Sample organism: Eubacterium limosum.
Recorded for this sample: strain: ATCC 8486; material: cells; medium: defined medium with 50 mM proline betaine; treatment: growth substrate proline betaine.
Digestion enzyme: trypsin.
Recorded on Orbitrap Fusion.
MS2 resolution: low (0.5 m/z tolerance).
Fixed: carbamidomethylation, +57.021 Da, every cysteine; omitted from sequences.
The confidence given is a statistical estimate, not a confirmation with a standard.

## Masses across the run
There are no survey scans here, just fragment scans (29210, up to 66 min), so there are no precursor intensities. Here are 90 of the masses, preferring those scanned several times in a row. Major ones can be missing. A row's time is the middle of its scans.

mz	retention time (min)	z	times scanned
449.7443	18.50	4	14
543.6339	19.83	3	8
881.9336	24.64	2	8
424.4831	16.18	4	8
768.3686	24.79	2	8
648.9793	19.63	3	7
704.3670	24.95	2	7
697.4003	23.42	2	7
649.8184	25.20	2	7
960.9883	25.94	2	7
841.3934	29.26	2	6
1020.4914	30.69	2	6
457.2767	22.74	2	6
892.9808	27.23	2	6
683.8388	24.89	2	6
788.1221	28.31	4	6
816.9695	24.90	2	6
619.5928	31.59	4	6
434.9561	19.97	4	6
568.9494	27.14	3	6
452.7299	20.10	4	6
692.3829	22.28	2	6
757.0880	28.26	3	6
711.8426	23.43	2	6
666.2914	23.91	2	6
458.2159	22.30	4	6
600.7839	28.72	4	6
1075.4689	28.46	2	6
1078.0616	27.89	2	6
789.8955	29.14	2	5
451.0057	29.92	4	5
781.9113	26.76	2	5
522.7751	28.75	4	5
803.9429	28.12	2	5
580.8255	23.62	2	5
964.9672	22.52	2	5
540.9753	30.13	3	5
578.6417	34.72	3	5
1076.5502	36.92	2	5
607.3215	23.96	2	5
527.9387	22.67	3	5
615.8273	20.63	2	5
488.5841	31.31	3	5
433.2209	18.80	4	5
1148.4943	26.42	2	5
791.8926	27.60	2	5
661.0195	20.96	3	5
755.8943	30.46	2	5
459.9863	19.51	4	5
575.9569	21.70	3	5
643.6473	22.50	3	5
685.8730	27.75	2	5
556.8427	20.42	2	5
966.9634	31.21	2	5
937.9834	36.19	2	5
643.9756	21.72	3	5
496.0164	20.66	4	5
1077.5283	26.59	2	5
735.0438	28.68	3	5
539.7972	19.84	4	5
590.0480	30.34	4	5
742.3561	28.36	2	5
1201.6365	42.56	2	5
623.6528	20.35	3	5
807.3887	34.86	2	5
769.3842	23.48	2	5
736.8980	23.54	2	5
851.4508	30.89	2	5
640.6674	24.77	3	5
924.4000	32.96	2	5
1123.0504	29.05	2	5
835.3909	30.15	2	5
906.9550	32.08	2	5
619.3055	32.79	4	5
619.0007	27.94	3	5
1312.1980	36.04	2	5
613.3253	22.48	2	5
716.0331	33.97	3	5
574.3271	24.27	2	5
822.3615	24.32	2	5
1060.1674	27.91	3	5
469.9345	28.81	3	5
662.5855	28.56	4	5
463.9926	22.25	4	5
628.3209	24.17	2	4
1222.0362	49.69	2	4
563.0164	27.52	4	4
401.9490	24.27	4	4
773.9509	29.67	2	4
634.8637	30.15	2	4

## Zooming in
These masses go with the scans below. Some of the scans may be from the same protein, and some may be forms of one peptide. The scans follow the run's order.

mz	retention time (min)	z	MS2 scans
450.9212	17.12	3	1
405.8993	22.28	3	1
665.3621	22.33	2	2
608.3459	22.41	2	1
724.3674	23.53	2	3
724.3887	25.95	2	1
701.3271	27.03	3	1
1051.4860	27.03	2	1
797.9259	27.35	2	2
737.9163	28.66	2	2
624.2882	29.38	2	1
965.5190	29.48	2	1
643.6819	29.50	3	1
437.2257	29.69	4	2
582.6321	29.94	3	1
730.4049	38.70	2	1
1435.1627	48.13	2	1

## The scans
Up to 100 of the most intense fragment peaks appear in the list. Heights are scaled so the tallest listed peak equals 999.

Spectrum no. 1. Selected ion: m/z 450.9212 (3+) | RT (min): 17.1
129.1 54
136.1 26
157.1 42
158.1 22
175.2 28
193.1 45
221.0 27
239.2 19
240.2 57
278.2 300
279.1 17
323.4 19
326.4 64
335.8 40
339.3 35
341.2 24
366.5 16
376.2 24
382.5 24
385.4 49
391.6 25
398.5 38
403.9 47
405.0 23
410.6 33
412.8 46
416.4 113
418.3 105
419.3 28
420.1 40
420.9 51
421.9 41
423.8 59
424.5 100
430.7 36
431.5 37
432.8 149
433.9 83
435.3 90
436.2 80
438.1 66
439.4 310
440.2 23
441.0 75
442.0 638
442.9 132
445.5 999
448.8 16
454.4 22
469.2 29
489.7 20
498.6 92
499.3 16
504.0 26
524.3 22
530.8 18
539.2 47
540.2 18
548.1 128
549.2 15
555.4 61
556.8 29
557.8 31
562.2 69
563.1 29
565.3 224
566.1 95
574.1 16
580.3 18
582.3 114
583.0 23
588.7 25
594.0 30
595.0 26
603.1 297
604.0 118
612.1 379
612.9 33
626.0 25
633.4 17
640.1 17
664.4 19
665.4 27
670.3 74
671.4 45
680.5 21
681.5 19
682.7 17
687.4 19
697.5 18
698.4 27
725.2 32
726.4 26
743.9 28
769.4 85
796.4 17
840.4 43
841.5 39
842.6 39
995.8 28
Candidate: KQVILVDHNER (near certain)
Protein: inorganic diphosphatase (B2M23_08255, A0AAC9W335)
Annotated peaks: 175.2: y1; 418.3: y3; 555.4: y4; 278.2: y4++; 670.3: y5; 335.8: y5++; 769.4: y6; 385.4: y6++; 442.0: y7++; 498.6: y8++; 548.1: y9++; 612.1: y10++; 582.3: b5; 432.8: y7-H2O++; 603.1: y10-H2O++; 419.3: y3 isotope

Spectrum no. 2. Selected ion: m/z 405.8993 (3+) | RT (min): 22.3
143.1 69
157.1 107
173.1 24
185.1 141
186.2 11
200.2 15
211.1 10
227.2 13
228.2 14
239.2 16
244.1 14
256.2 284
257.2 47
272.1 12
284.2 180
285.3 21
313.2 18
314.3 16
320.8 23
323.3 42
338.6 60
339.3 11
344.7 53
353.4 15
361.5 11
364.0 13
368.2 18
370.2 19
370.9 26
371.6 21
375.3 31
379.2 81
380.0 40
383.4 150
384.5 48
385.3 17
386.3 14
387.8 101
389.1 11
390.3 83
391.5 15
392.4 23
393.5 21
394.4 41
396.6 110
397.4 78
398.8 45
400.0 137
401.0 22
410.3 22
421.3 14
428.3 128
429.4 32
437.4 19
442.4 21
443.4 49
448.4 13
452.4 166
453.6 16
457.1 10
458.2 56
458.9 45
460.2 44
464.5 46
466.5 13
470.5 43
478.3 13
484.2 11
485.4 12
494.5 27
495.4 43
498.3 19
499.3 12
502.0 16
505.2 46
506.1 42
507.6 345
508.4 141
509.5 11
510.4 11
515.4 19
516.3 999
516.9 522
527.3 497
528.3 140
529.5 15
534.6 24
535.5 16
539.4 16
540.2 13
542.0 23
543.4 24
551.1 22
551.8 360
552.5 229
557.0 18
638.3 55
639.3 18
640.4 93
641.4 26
Candidate: LAQEFNIRPK (near certain)
Protein: Tex family protein (PTZ04_10435, A0ABT5UP02)
Annotated peaks: 387.8: y6++; 452.4: y7++; 516.3: y8++; 551.8: y9++; 185.1: b2; 442.4: b4; 157.1: a2 or b3++

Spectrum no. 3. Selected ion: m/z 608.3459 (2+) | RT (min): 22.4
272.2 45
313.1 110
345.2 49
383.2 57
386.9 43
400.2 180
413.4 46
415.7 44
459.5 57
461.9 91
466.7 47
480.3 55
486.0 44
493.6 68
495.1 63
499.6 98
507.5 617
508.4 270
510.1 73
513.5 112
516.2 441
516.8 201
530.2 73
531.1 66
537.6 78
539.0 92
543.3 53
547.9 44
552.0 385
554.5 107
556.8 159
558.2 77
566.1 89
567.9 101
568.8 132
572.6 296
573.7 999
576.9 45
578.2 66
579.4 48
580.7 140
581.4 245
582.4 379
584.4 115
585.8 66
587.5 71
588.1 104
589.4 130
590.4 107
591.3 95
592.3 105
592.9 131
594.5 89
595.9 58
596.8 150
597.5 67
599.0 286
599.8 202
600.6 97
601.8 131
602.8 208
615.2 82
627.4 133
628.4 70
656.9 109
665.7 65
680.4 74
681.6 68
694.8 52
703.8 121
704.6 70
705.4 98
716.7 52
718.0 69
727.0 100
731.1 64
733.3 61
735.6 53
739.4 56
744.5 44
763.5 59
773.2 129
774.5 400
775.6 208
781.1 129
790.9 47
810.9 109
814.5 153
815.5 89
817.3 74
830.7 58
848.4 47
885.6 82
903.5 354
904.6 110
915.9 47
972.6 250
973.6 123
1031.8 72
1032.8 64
Candidate: LAQEFNIRPK (near certain)
Protein: Tex family protein (PTZ04_10435, A0ABT5UP02)
Annotated peaks: 400.2: y3; 513.5: y4; 627.4: y5; 774.5: y6; 903.5: y7; 516.2: y8++; 552.0: y9++; 313.1: b3; 589.4: b5; 972.6: b8; 383.2: y3-NH3; 507.5: y8-H2O++; 628.4: y5 isotope; 775.6: y6 isotope; 904.6: y7 isotope; 973.6: b8 isotope

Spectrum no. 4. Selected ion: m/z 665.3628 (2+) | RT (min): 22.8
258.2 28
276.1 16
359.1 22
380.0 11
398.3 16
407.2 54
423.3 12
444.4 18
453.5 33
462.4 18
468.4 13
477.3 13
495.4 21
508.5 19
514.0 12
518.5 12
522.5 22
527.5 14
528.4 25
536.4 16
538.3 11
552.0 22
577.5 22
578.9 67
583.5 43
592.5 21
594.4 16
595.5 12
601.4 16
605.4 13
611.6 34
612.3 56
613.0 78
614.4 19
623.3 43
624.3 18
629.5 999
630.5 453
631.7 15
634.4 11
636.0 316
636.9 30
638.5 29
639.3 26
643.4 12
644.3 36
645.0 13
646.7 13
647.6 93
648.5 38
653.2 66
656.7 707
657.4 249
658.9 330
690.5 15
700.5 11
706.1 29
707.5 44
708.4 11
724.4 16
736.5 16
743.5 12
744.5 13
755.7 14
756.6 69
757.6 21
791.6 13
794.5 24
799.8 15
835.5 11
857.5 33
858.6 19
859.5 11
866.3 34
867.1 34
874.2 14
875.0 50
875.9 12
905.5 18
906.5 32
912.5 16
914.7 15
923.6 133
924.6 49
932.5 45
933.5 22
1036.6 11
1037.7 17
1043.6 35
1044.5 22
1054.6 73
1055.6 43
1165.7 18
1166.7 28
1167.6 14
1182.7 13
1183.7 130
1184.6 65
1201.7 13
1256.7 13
Candidate: QLRPVLSEMEK (near certain)
Protein: inorganic diphosphatase (B2M23_08255, A0AAC9W335)
Annotated peaks: 407.2: y3; 623.3: y5; 932.5: y8; 495.4: b4; 707.5: b6; 794.5: b7; 923.6: b8; 1054.6: b9; 1183.7: b10; 258.2: y2-H2O; 906.5: b8-NH3; 656.7: p-H2O++; 624.3: y5 isotope; 708.4: b6 isotope; 924.6: b8 isotope; 933.5: y8 isotope; 1055.6: b9 isotope

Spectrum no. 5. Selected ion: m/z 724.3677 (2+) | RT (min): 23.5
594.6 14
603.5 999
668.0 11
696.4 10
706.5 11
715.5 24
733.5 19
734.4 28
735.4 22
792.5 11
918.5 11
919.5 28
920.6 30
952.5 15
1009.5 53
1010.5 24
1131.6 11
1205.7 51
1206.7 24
Candidate: IEPVGCTCTIVAK (near certain)
Protein: inorganic diphosphatase (B2M23_08255, A0AAC9W335)
Annotated peaks: 1009.5: y9; 1205.7: y11; 603.5: y11++; 1131.6: b10; 715.5: p-H2O++; 1010.5: y9 isotope; 1206.7: y11 isotope

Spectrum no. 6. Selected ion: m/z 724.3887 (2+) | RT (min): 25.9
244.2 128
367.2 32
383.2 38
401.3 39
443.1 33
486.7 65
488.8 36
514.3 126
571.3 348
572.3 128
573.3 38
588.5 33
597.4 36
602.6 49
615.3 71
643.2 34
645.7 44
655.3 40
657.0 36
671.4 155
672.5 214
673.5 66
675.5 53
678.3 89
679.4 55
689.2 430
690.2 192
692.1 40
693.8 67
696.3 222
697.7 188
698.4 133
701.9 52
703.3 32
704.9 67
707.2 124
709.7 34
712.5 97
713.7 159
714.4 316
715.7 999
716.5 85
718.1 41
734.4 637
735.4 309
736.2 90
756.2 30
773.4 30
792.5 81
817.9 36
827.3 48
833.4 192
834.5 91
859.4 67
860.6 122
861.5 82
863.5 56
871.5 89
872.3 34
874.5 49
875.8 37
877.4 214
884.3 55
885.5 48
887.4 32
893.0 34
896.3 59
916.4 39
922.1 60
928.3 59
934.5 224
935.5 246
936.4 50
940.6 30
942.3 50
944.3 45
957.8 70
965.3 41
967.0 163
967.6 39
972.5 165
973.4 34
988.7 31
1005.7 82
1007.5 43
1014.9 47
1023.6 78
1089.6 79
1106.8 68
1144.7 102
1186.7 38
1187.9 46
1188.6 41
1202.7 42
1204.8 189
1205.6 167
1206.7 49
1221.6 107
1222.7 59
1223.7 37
Candidate: LLDTATVYPTEPK (near certain)
Protein: Tex family protein (PTZ04_10435, A0ABT5UP02)
Annotated peaks: 244.2: y2; 571.3: y5; 734.4: y6; 833.4: y7; 934.5: y8; 1221.6: y11; 514.3: b5; 615.3: b6; 714.4: b7; 877.4: b8; 1204.8: b11; 916.4: y8-H2O; 1089.6: y10-NH3; 597.4: b6-H2O; 696.3: b7-H2O; 1186.7: b11-H2O; 715.7: p-H2O++; 572.3: y5 isotope; 735.4: y6 isotope; 834.5: y7 isotope; 1205.6: b11 isotope; 1222.7: y11 isotope

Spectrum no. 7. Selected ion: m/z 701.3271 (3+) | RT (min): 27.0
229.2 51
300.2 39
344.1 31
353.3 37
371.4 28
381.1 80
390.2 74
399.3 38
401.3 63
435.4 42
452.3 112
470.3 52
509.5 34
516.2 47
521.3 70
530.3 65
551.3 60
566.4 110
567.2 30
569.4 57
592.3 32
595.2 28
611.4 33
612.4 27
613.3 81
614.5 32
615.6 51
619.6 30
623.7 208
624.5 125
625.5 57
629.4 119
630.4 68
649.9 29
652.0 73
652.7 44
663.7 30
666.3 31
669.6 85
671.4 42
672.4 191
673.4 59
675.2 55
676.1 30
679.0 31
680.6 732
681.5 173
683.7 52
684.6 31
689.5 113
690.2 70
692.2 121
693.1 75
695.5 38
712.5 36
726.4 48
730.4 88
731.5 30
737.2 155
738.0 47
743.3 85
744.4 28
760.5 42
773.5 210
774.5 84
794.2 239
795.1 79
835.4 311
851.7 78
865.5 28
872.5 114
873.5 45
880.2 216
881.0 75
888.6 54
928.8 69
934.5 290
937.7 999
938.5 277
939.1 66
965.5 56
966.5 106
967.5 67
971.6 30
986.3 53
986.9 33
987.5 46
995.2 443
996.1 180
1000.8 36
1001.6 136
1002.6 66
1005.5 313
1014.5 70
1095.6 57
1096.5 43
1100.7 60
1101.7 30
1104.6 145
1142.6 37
Candidate: IDDGDNILDNTGVHPESYK (near certain)
Protein: Tex family protein (PTZ04_10435, A0ABT5UP02)
Annotated peaks: 760.5: y6; 566.4: y10++; 623.7: y11++; 680.6: y12++; 737.2: y13++; 794.2: y14++; 880.2: y16++; 937.7: y17++; 995.2: y18++; 229.2: b2; 344.1: b3; 401.3: b4; 516.2: b5; 743.3: b7; 971.6: b9; 613.3: b12-H2O++ or b6-NH3; 744.4: b7 isotope

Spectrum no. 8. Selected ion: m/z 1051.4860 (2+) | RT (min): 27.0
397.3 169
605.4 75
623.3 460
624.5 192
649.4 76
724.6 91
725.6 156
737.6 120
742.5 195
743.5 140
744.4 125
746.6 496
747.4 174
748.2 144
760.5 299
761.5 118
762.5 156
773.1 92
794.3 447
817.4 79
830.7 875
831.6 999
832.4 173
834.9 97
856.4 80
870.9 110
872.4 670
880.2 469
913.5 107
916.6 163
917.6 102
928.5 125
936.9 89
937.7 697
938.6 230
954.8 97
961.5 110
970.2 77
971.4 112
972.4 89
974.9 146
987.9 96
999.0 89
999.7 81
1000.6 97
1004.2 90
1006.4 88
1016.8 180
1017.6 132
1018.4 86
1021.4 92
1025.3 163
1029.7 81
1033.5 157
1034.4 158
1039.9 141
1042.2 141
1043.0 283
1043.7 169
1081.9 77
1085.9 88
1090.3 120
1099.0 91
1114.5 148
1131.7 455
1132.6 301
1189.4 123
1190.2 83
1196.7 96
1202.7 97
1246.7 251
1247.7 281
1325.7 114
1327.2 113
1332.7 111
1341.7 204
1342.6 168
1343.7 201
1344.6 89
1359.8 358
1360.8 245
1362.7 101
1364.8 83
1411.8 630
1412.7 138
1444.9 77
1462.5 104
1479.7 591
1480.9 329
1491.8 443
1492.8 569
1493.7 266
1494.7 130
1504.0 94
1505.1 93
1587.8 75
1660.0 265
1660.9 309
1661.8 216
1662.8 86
Same neutral mass as scan 7, in a different charge state and at about the same time. The peaks in common include scan 7's y6, y14++, y16++ and y17++.
Candidate: IDDGDNILDNTGVHPESYK (near certain)
Protein: Tex family protein (PTZ04_10435, A0ABT5UP02)
Annotated peaks: 397.3: y3; 760.5: y6; 916.6: y8; 1017.6: y9; 1131.7: y10; 1246.7: y11; 1359.8: y12; 794.3: y14++; 880.2: y16++; 937.7: y17++; 856.4: b8; 1479.7: b14; 605.4: y5-H2O; 742.5: y6-H2O; 1000.6: y9-NH3; 1341.7: y12-H2O; 1325.7: b13-NH3; 761.5: y6 isotope; 917.6: y8 isotope; 1018.4: y9 isotope; 1132.6: y10 isotope; 1360.8: y12 isotope; 1480.9: b14 isotope

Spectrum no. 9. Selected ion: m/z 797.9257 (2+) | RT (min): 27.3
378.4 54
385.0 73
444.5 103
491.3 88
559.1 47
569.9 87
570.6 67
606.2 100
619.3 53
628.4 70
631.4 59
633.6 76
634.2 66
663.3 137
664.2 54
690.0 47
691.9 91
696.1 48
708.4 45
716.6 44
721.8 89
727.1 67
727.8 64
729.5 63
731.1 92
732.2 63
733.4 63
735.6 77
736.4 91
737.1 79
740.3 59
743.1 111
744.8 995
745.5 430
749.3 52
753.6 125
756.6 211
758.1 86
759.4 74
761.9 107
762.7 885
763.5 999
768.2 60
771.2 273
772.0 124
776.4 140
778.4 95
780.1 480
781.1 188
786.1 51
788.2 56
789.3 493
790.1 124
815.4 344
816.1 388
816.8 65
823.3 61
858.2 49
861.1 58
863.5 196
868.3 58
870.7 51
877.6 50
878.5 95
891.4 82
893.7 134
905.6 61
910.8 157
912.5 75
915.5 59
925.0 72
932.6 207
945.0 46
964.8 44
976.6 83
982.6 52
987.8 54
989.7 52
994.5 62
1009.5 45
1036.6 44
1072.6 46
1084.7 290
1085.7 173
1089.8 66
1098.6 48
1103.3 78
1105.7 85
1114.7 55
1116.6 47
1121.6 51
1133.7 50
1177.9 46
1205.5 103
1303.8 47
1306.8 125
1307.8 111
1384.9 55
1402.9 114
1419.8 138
Candidate: YKVDIISIGN(deam)GTASR (likely)
Protein: Tex family protein (PTZ04_10435, A0ABT5UP02), if the peptide is right
Annotated peaks: 491.3: y5; 606.2: y6; 663.3: y7; 776.4: y8; 863.5: y9; 976.6: y10; 1303.8: y13; 619.3: b5; 932.6: b8; 989.7: b9; 759.4: y8-NH3; 1072.6: y11-NH3; 915.5: b8-NH3; 1402.9: b14-H2O; 789.3: p-H2O++; 664.2: y7 isotope

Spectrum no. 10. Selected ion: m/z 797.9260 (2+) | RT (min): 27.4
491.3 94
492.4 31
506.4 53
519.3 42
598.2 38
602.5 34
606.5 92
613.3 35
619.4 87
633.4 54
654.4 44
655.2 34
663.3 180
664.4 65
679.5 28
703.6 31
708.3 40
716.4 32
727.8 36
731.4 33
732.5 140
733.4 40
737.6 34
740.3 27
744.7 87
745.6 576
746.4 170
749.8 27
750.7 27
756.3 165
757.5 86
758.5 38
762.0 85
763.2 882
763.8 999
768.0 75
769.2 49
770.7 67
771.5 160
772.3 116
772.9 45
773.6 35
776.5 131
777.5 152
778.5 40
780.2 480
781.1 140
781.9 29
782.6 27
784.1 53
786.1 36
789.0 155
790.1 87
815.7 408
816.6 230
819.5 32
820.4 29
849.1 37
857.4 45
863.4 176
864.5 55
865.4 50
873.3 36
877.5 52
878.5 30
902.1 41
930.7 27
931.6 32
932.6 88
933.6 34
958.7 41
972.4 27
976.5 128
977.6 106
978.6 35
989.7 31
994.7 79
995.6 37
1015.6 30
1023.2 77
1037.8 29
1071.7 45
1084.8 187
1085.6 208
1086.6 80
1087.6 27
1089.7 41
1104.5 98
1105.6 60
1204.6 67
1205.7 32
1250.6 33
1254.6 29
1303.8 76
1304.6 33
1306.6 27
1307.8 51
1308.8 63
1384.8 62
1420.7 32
Candidate: YKVDIISIGN(deam)GTASR (near certain)
Protein: Tex family protein (PTZ04_10435, A0ABT5UP02)
Annotated peaks: 491.3: y5; 606.5: y6; 663.3: y7; 776.5: y8; 863.4: y9; 976.5: y10; 1089.7: y11; 1204.6: y12; 1303.8: y13; 506.4: b4; 619.4: b5; 732.5: b6; 819.5: b7; 932.6: b8; 989.7: b9; 1104.5: b10; 1420.7: b14; 1071.7: y11-H2O; 789.0: p-H2O++; 492.4: y5 isotope; 664.4: y7 isotope; 733.4: b6 isotope; 864.5: y9 isotope; 933.6: b8 isotope; 1105.6: b10 isotope; 1205.7: y12 isotope; 1304.6: y13 isotope

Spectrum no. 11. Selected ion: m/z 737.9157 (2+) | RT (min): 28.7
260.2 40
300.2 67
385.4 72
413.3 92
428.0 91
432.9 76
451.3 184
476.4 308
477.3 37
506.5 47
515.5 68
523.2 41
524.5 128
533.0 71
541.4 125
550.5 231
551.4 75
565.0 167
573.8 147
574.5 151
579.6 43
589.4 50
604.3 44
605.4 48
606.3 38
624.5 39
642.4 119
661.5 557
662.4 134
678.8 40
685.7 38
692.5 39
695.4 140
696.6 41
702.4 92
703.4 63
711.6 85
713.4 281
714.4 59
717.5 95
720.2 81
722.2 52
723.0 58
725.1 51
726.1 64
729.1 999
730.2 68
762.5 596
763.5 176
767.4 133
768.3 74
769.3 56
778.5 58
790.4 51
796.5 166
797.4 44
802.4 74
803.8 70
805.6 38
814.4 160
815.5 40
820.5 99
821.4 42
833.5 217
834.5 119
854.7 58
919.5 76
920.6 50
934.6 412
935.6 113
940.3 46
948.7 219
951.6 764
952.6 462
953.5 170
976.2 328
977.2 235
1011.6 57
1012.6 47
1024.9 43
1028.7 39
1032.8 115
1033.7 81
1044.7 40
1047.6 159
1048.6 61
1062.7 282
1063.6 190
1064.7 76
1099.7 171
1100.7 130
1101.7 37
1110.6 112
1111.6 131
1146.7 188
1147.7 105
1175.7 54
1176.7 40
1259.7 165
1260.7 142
Candidate: VAEIQTATPLYLR (near certain)
Protein: inorganic diphosphatase (B2M23_08255, A0AAC9W335)
Annotated peaks: 451.3: y3; 661.5: y5; 762.5: y6; 833.5: y7; 934.6: y8; 1062.7: y9; 1175.7: y10; 300.2: b3; 413.3: b4; 541.4: b5; 642.4: b6; 713.4: b7; 814.4: b8; 1044.7: y9-H2O; 624.5: b6-H2O; 695.4: b7-H2O; 796.5: b8-H2O; 385.4: a4; 729.1: p-H2O++; 662.4: y5 isotope; 696.6: b7-H2O isotope; 714.4: b7 isotope; 763.5: y6 isotope; 834.5: y7 isotope; 935.6: y8 isotope; 1063.6: y9 isotope; 1176.7: y10 isotope

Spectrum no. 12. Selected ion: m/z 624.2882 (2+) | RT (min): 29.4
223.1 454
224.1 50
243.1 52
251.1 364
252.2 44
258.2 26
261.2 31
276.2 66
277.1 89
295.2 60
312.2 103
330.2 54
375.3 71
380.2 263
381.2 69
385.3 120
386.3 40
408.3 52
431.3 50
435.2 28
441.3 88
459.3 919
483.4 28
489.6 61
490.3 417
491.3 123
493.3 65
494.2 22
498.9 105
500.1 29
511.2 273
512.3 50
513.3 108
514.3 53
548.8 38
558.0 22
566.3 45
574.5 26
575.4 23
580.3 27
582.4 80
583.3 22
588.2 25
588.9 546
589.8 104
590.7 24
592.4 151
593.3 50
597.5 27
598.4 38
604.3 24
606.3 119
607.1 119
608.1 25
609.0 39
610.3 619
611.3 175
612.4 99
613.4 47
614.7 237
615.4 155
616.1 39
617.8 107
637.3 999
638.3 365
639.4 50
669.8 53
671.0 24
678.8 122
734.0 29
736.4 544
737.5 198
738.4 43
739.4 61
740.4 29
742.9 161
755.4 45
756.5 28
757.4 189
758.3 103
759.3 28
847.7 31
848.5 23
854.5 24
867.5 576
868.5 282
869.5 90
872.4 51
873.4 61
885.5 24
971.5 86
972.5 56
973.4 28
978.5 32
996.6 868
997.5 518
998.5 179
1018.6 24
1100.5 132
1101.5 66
Candidate: not identified

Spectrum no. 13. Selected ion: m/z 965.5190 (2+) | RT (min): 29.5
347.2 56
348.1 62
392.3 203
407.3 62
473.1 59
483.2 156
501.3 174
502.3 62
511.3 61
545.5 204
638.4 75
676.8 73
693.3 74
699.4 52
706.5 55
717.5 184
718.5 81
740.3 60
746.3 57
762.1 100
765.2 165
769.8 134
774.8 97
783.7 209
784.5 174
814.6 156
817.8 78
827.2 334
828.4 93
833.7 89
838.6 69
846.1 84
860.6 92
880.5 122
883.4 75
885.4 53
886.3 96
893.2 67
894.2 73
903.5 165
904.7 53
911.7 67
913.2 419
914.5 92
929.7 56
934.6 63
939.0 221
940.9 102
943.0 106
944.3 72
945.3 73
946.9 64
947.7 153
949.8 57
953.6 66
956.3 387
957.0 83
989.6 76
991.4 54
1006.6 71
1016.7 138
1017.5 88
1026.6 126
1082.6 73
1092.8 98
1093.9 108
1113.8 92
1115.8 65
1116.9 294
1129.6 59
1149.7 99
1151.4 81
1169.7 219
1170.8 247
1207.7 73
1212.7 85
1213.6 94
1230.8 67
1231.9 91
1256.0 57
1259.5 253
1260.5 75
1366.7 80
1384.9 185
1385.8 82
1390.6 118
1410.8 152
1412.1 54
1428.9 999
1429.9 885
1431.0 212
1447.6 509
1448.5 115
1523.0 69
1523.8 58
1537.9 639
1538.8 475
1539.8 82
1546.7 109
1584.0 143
Candidate: YISHPTDVLSVGDVVTVK with an M+1 precursor (near certain)
Protein: Tex family protein (PTZ04_10435, A0ABT5UP02)
Annotated peaks: 545.5: y5; 717.5: y7; 903.5: y9; 1016.7: y10; 1115.8: y11; 1230.8: y12; 1428.9: y14; 783.7: y15++; 827.2: y16++; 501.3: b4; 814.6: b7; 913.2: b8; 1026.6: b9; 1113.8: b10; 1212.7: b11; 1384.9: b13; 1410.8: y14-H2O; 483.2: b4-H2O; 1366.7: b13-H2O; 956.3: p-H2O++; 502.3: b4 isotope; 718.5: y7 isotope; 904.7: y9 isotope; 1017.5: y10 isotope; 1385.8: b13 isotope; 1429.9: y14 isotope

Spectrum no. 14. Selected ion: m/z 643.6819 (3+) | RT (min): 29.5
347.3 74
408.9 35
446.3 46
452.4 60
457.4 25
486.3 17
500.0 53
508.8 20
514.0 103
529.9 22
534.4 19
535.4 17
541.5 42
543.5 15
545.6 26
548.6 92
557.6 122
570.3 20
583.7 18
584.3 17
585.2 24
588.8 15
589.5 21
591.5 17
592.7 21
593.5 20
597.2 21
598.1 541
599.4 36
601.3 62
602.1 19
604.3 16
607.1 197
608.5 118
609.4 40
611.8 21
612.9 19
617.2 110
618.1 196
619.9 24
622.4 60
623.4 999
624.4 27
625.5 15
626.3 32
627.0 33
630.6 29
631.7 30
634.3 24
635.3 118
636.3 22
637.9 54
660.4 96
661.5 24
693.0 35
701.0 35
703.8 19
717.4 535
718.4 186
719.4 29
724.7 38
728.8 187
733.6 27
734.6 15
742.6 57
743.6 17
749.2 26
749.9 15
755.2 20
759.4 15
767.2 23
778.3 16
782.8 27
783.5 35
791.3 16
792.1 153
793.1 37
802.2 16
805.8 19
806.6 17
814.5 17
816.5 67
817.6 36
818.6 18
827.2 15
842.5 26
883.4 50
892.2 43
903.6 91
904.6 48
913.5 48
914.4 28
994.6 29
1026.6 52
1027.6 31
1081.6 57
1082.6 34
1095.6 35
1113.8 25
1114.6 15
Candidate: YISHPTDVLSVGDVVTVK (near certain)
Protein: Tex family protein (PTZ04_10435, A0ABT5UP02)
Annotated peaks: 347.3: y3; 446.3: y4; 660.4: y6; 717.4: y7; 816.5: y8; 903.6: y9; 452.4: y9++; 508.8: y10++; 913.5: b8; 1026.6: b9; 514.0: b9++; 557.6: b10++; 635.3: b12++; 792.1: b15++; 842.5: b16++; 548.6: b10-H2O++; 598.1: b11-H2O++; 607.1: b11++ or y12-H2O++; 661.5: y6 isotope; 718.4: y7 isotope; 817.6: y8 isotope; 904.6: y9 isotope; 914.4: b8 isotope; 1027.6: b9 isotope

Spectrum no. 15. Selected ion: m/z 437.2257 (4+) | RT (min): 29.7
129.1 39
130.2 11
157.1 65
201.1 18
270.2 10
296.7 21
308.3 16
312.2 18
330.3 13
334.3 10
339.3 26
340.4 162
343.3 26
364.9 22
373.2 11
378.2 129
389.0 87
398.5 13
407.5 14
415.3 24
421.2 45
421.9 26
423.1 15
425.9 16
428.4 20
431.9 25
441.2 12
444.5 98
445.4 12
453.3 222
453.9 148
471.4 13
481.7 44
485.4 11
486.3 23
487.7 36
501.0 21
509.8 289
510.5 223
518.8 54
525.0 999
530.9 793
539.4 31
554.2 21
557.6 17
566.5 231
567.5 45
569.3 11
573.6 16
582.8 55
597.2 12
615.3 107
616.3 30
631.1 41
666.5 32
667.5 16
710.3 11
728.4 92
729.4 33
Candidate: GVEEAEIIEVIDHHR (near certain)
Protein: inorganic diphosphatase (B2M23_08255, A0AAC9W335)
Annotated peaks: 339.3: y5++; 389.0: y6++; 453.3: y7++; 509.8: y8++; 340.4: y8+++; 566.5: y9++; 378.2: y9+++; 666.5: y11++; 530.9: y13+++; 415.3: b4; 486.3: b5; 615.3: b6; 728.4: b7; 364.9: b7++; 525.0: b14+++; 129.1: a2; 616.3: b6 isotope; 729.4: b7 isotope

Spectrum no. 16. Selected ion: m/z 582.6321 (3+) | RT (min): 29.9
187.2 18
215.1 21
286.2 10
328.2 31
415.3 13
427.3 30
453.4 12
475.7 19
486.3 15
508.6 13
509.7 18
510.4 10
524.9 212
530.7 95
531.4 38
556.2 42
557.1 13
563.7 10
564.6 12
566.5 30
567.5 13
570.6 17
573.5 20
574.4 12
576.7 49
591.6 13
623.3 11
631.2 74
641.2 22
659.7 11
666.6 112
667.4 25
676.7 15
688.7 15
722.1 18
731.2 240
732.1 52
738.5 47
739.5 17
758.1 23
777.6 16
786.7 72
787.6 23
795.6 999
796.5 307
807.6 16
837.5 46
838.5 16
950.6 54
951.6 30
The same neutral mass as scan 15, at another charge and at about the same time. The peaks in common include scan 15's y9++, y11++ and y13+++.
Candidate: GVEEAEIIEVIDHHR (near certain)
Protein: inorganic diphosphatase (B2M23_08255, A0AAC9W335)
Annotated peaks: 566.5: y9++; 631.2: y10++; 666.6: y11++; 731.2: y12++; 795.6: y13++; 530.7: y13+++; 524.9: b14+++ or y13-H2O+++; 576.7: p-H2O+++

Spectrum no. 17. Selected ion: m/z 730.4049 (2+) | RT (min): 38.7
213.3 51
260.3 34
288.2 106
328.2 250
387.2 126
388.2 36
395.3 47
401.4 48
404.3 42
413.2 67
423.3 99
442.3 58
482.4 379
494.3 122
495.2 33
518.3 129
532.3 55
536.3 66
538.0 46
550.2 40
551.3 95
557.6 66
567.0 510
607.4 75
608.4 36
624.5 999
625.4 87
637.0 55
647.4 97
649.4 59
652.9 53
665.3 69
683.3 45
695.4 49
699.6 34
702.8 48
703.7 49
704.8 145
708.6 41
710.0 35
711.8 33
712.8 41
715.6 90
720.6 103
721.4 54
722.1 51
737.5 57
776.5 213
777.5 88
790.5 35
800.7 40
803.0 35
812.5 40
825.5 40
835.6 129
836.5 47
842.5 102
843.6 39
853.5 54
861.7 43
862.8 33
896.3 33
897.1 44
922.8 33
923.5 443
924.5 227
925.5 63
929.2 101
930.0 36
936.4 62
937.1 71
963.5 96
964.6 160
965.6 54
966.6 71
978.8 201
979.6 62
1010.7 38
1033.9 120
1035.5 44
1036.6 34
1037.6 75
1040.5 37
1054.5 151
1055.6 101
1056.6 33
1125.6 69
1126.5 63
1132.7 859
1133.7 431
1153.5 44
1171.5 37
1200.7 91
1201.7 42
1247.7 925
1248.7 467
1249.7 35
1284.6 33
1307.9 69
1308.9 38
Candidate: IVDPAEDILAYLK (near certain)
Protein: Tex family protein (PTZ04_10435, A0ABT5UP02)
Annotated peaks: 260.3: y2; 423.3: y3; 494.3: y4; 720.6: y6; 835.6: y7; 964.6: y8; 1035.5: y9; 518.3: y9++; 1132.7: y10; 567.0: y10++; 1247.7: y11; 624.5: y11++; 213.3: b2; 328.2: b3; 853.5: b8; 966.6: b9; 1037.6: b10; 1200.7: b11; 825.5: a8; 495.2: y4 isotope; 836.5: y7 isotope; 965.6: y8 isotope; 1036.6: y9 isotope; 1133.7: y10 isotope; 1201.7: b11 isotope; 1248.7: y11 isotope

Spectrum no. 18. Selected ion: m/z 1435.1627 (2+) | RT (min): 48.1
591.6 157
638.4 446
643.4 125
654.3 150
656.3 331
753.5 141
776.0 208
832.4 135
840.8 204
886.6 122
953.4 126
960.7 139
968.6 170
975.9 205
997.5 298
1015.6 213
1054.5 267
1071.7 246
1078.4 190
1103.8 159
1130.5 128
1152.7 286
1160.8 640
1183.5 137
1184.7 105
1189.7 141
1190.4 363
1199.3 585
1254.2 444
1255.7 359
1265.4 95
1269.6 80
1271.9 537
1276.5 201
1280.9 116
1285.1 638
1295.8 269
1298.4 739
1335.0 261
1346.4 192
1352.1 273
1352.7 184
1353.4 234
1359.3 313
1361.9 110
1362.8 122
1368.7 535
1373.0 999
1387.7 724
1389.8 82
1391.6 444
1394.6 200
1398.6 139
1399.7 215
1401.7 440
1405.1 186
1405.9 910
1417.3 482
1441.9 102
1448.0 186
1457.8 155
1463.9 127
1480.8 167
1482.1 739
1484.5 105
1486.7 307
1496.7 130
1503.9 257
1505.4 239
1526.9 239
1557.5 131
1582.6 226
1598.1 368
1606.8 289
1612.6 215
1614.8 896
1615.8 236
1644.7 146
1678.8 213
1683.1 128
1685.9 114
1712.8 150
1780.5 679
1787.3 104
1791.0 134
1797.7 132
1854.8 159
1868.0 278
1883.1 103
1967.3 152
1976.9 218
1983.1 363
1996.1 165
Candidate: GVETAEDALQGAMDIIAETISDNADYR with an M+1 precursor (very likely)
Protein: Tex family protein (PTZ04_10435, A0ABT5UP02)
Annotated peaks: 638.4: y5; 753.5: y6; 953.4: y8; 1183.5: y10; 1480.8: y13; 1797.7: y16; 1854.8: y17; 1983.1: y18; 886.6: b9; 1071.7: b11; 1614.8: b16; 1685.9: b17; 997.5: b10-NH3; 1255.7: b13-H2O; 1054.5: y9 or b11-NH3; 1184.7: y10 isotope; 1615.8: b16 isotope

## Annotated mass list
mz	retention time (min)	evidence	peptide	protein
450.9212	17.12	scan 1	KQVILVDHNER	inorganic diphosphatase (A0AAC9W335)
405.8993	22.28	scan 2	LAQEFNIRPK	Tex family protein (A0ABT5UP02)
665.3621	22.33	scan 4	QLRPVLSEMEK	inorganic diphosphatase (A0AAC9W335)
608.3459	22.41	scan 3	LAQEFNIRPK	Tex family protein (A0ABT5UP02)
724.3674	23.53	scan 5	IEPVGCTCTIVAK	inorganic diphosphatase (A0AAC9W335)
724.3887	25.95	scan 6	LLDTATVYPTEPK	Tex family protein (A0ABT5UP02)
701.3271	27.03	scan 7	IDDGDNILDNTGVHPESYK	Tex family protein (A0ABT5UP02)
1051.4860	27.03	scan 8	IDDGDNILDNTGVHPESYK	Tex family protein (A0ABT5UP02)
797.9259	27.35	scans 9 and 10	YKVDIISIGN(deam)GTASR	Tex family protein (A0ABT5UP02)
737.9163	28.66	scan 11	VAEIQTATPLYLR	inorganic diphosphatase (A0AAC9W335)
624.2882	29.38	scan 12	no label	-
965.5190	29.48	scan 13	YISHPTDVLSVGDVVTVK with an M+1 precursor	Tex family protein (A0ABT5UP02)
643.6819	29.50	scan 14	YISHPTDVLSVGDVVTVK	Tex family protein (A0ABT5UP02)
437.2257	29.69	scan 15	GVEEAEIIEVIDHHR	inorganic diphosphatase (A0AAC9W335)
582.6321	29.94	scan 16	GVEEAEIIEVIDHHR	inorganic diphosphatase (A0AAC9W335)
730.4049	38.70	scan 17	IVDPAEDILAYLK	Tex family protein (A0ABT5UP02)
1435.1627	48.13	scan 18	GVETAEDALQGAMDIIAETISDNADYR with an M+1 precursor	Tex family protein (A0ABT5UP02)

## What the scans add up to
- Scans 1, 4, 5, 11, 15 and 16: 5 peptides of inorganic diphosphatase (B2M23_08255, A0AAC9W335). These scans cover residues 300-310, 316-356 and 461-471 of its 540 residues.
- Scans 2, 3, 6, 7, 8, 10, 13, 14, 17 and 18: 7 peptides of Tex family protein (PTZ04_10435, A0ABT5UP02). These scans cover residues 8-17, 151-177, 239-251, 339-351, 368-382, 545-563 and 682-699 of its 716 residues. Scan 9 may belong here too.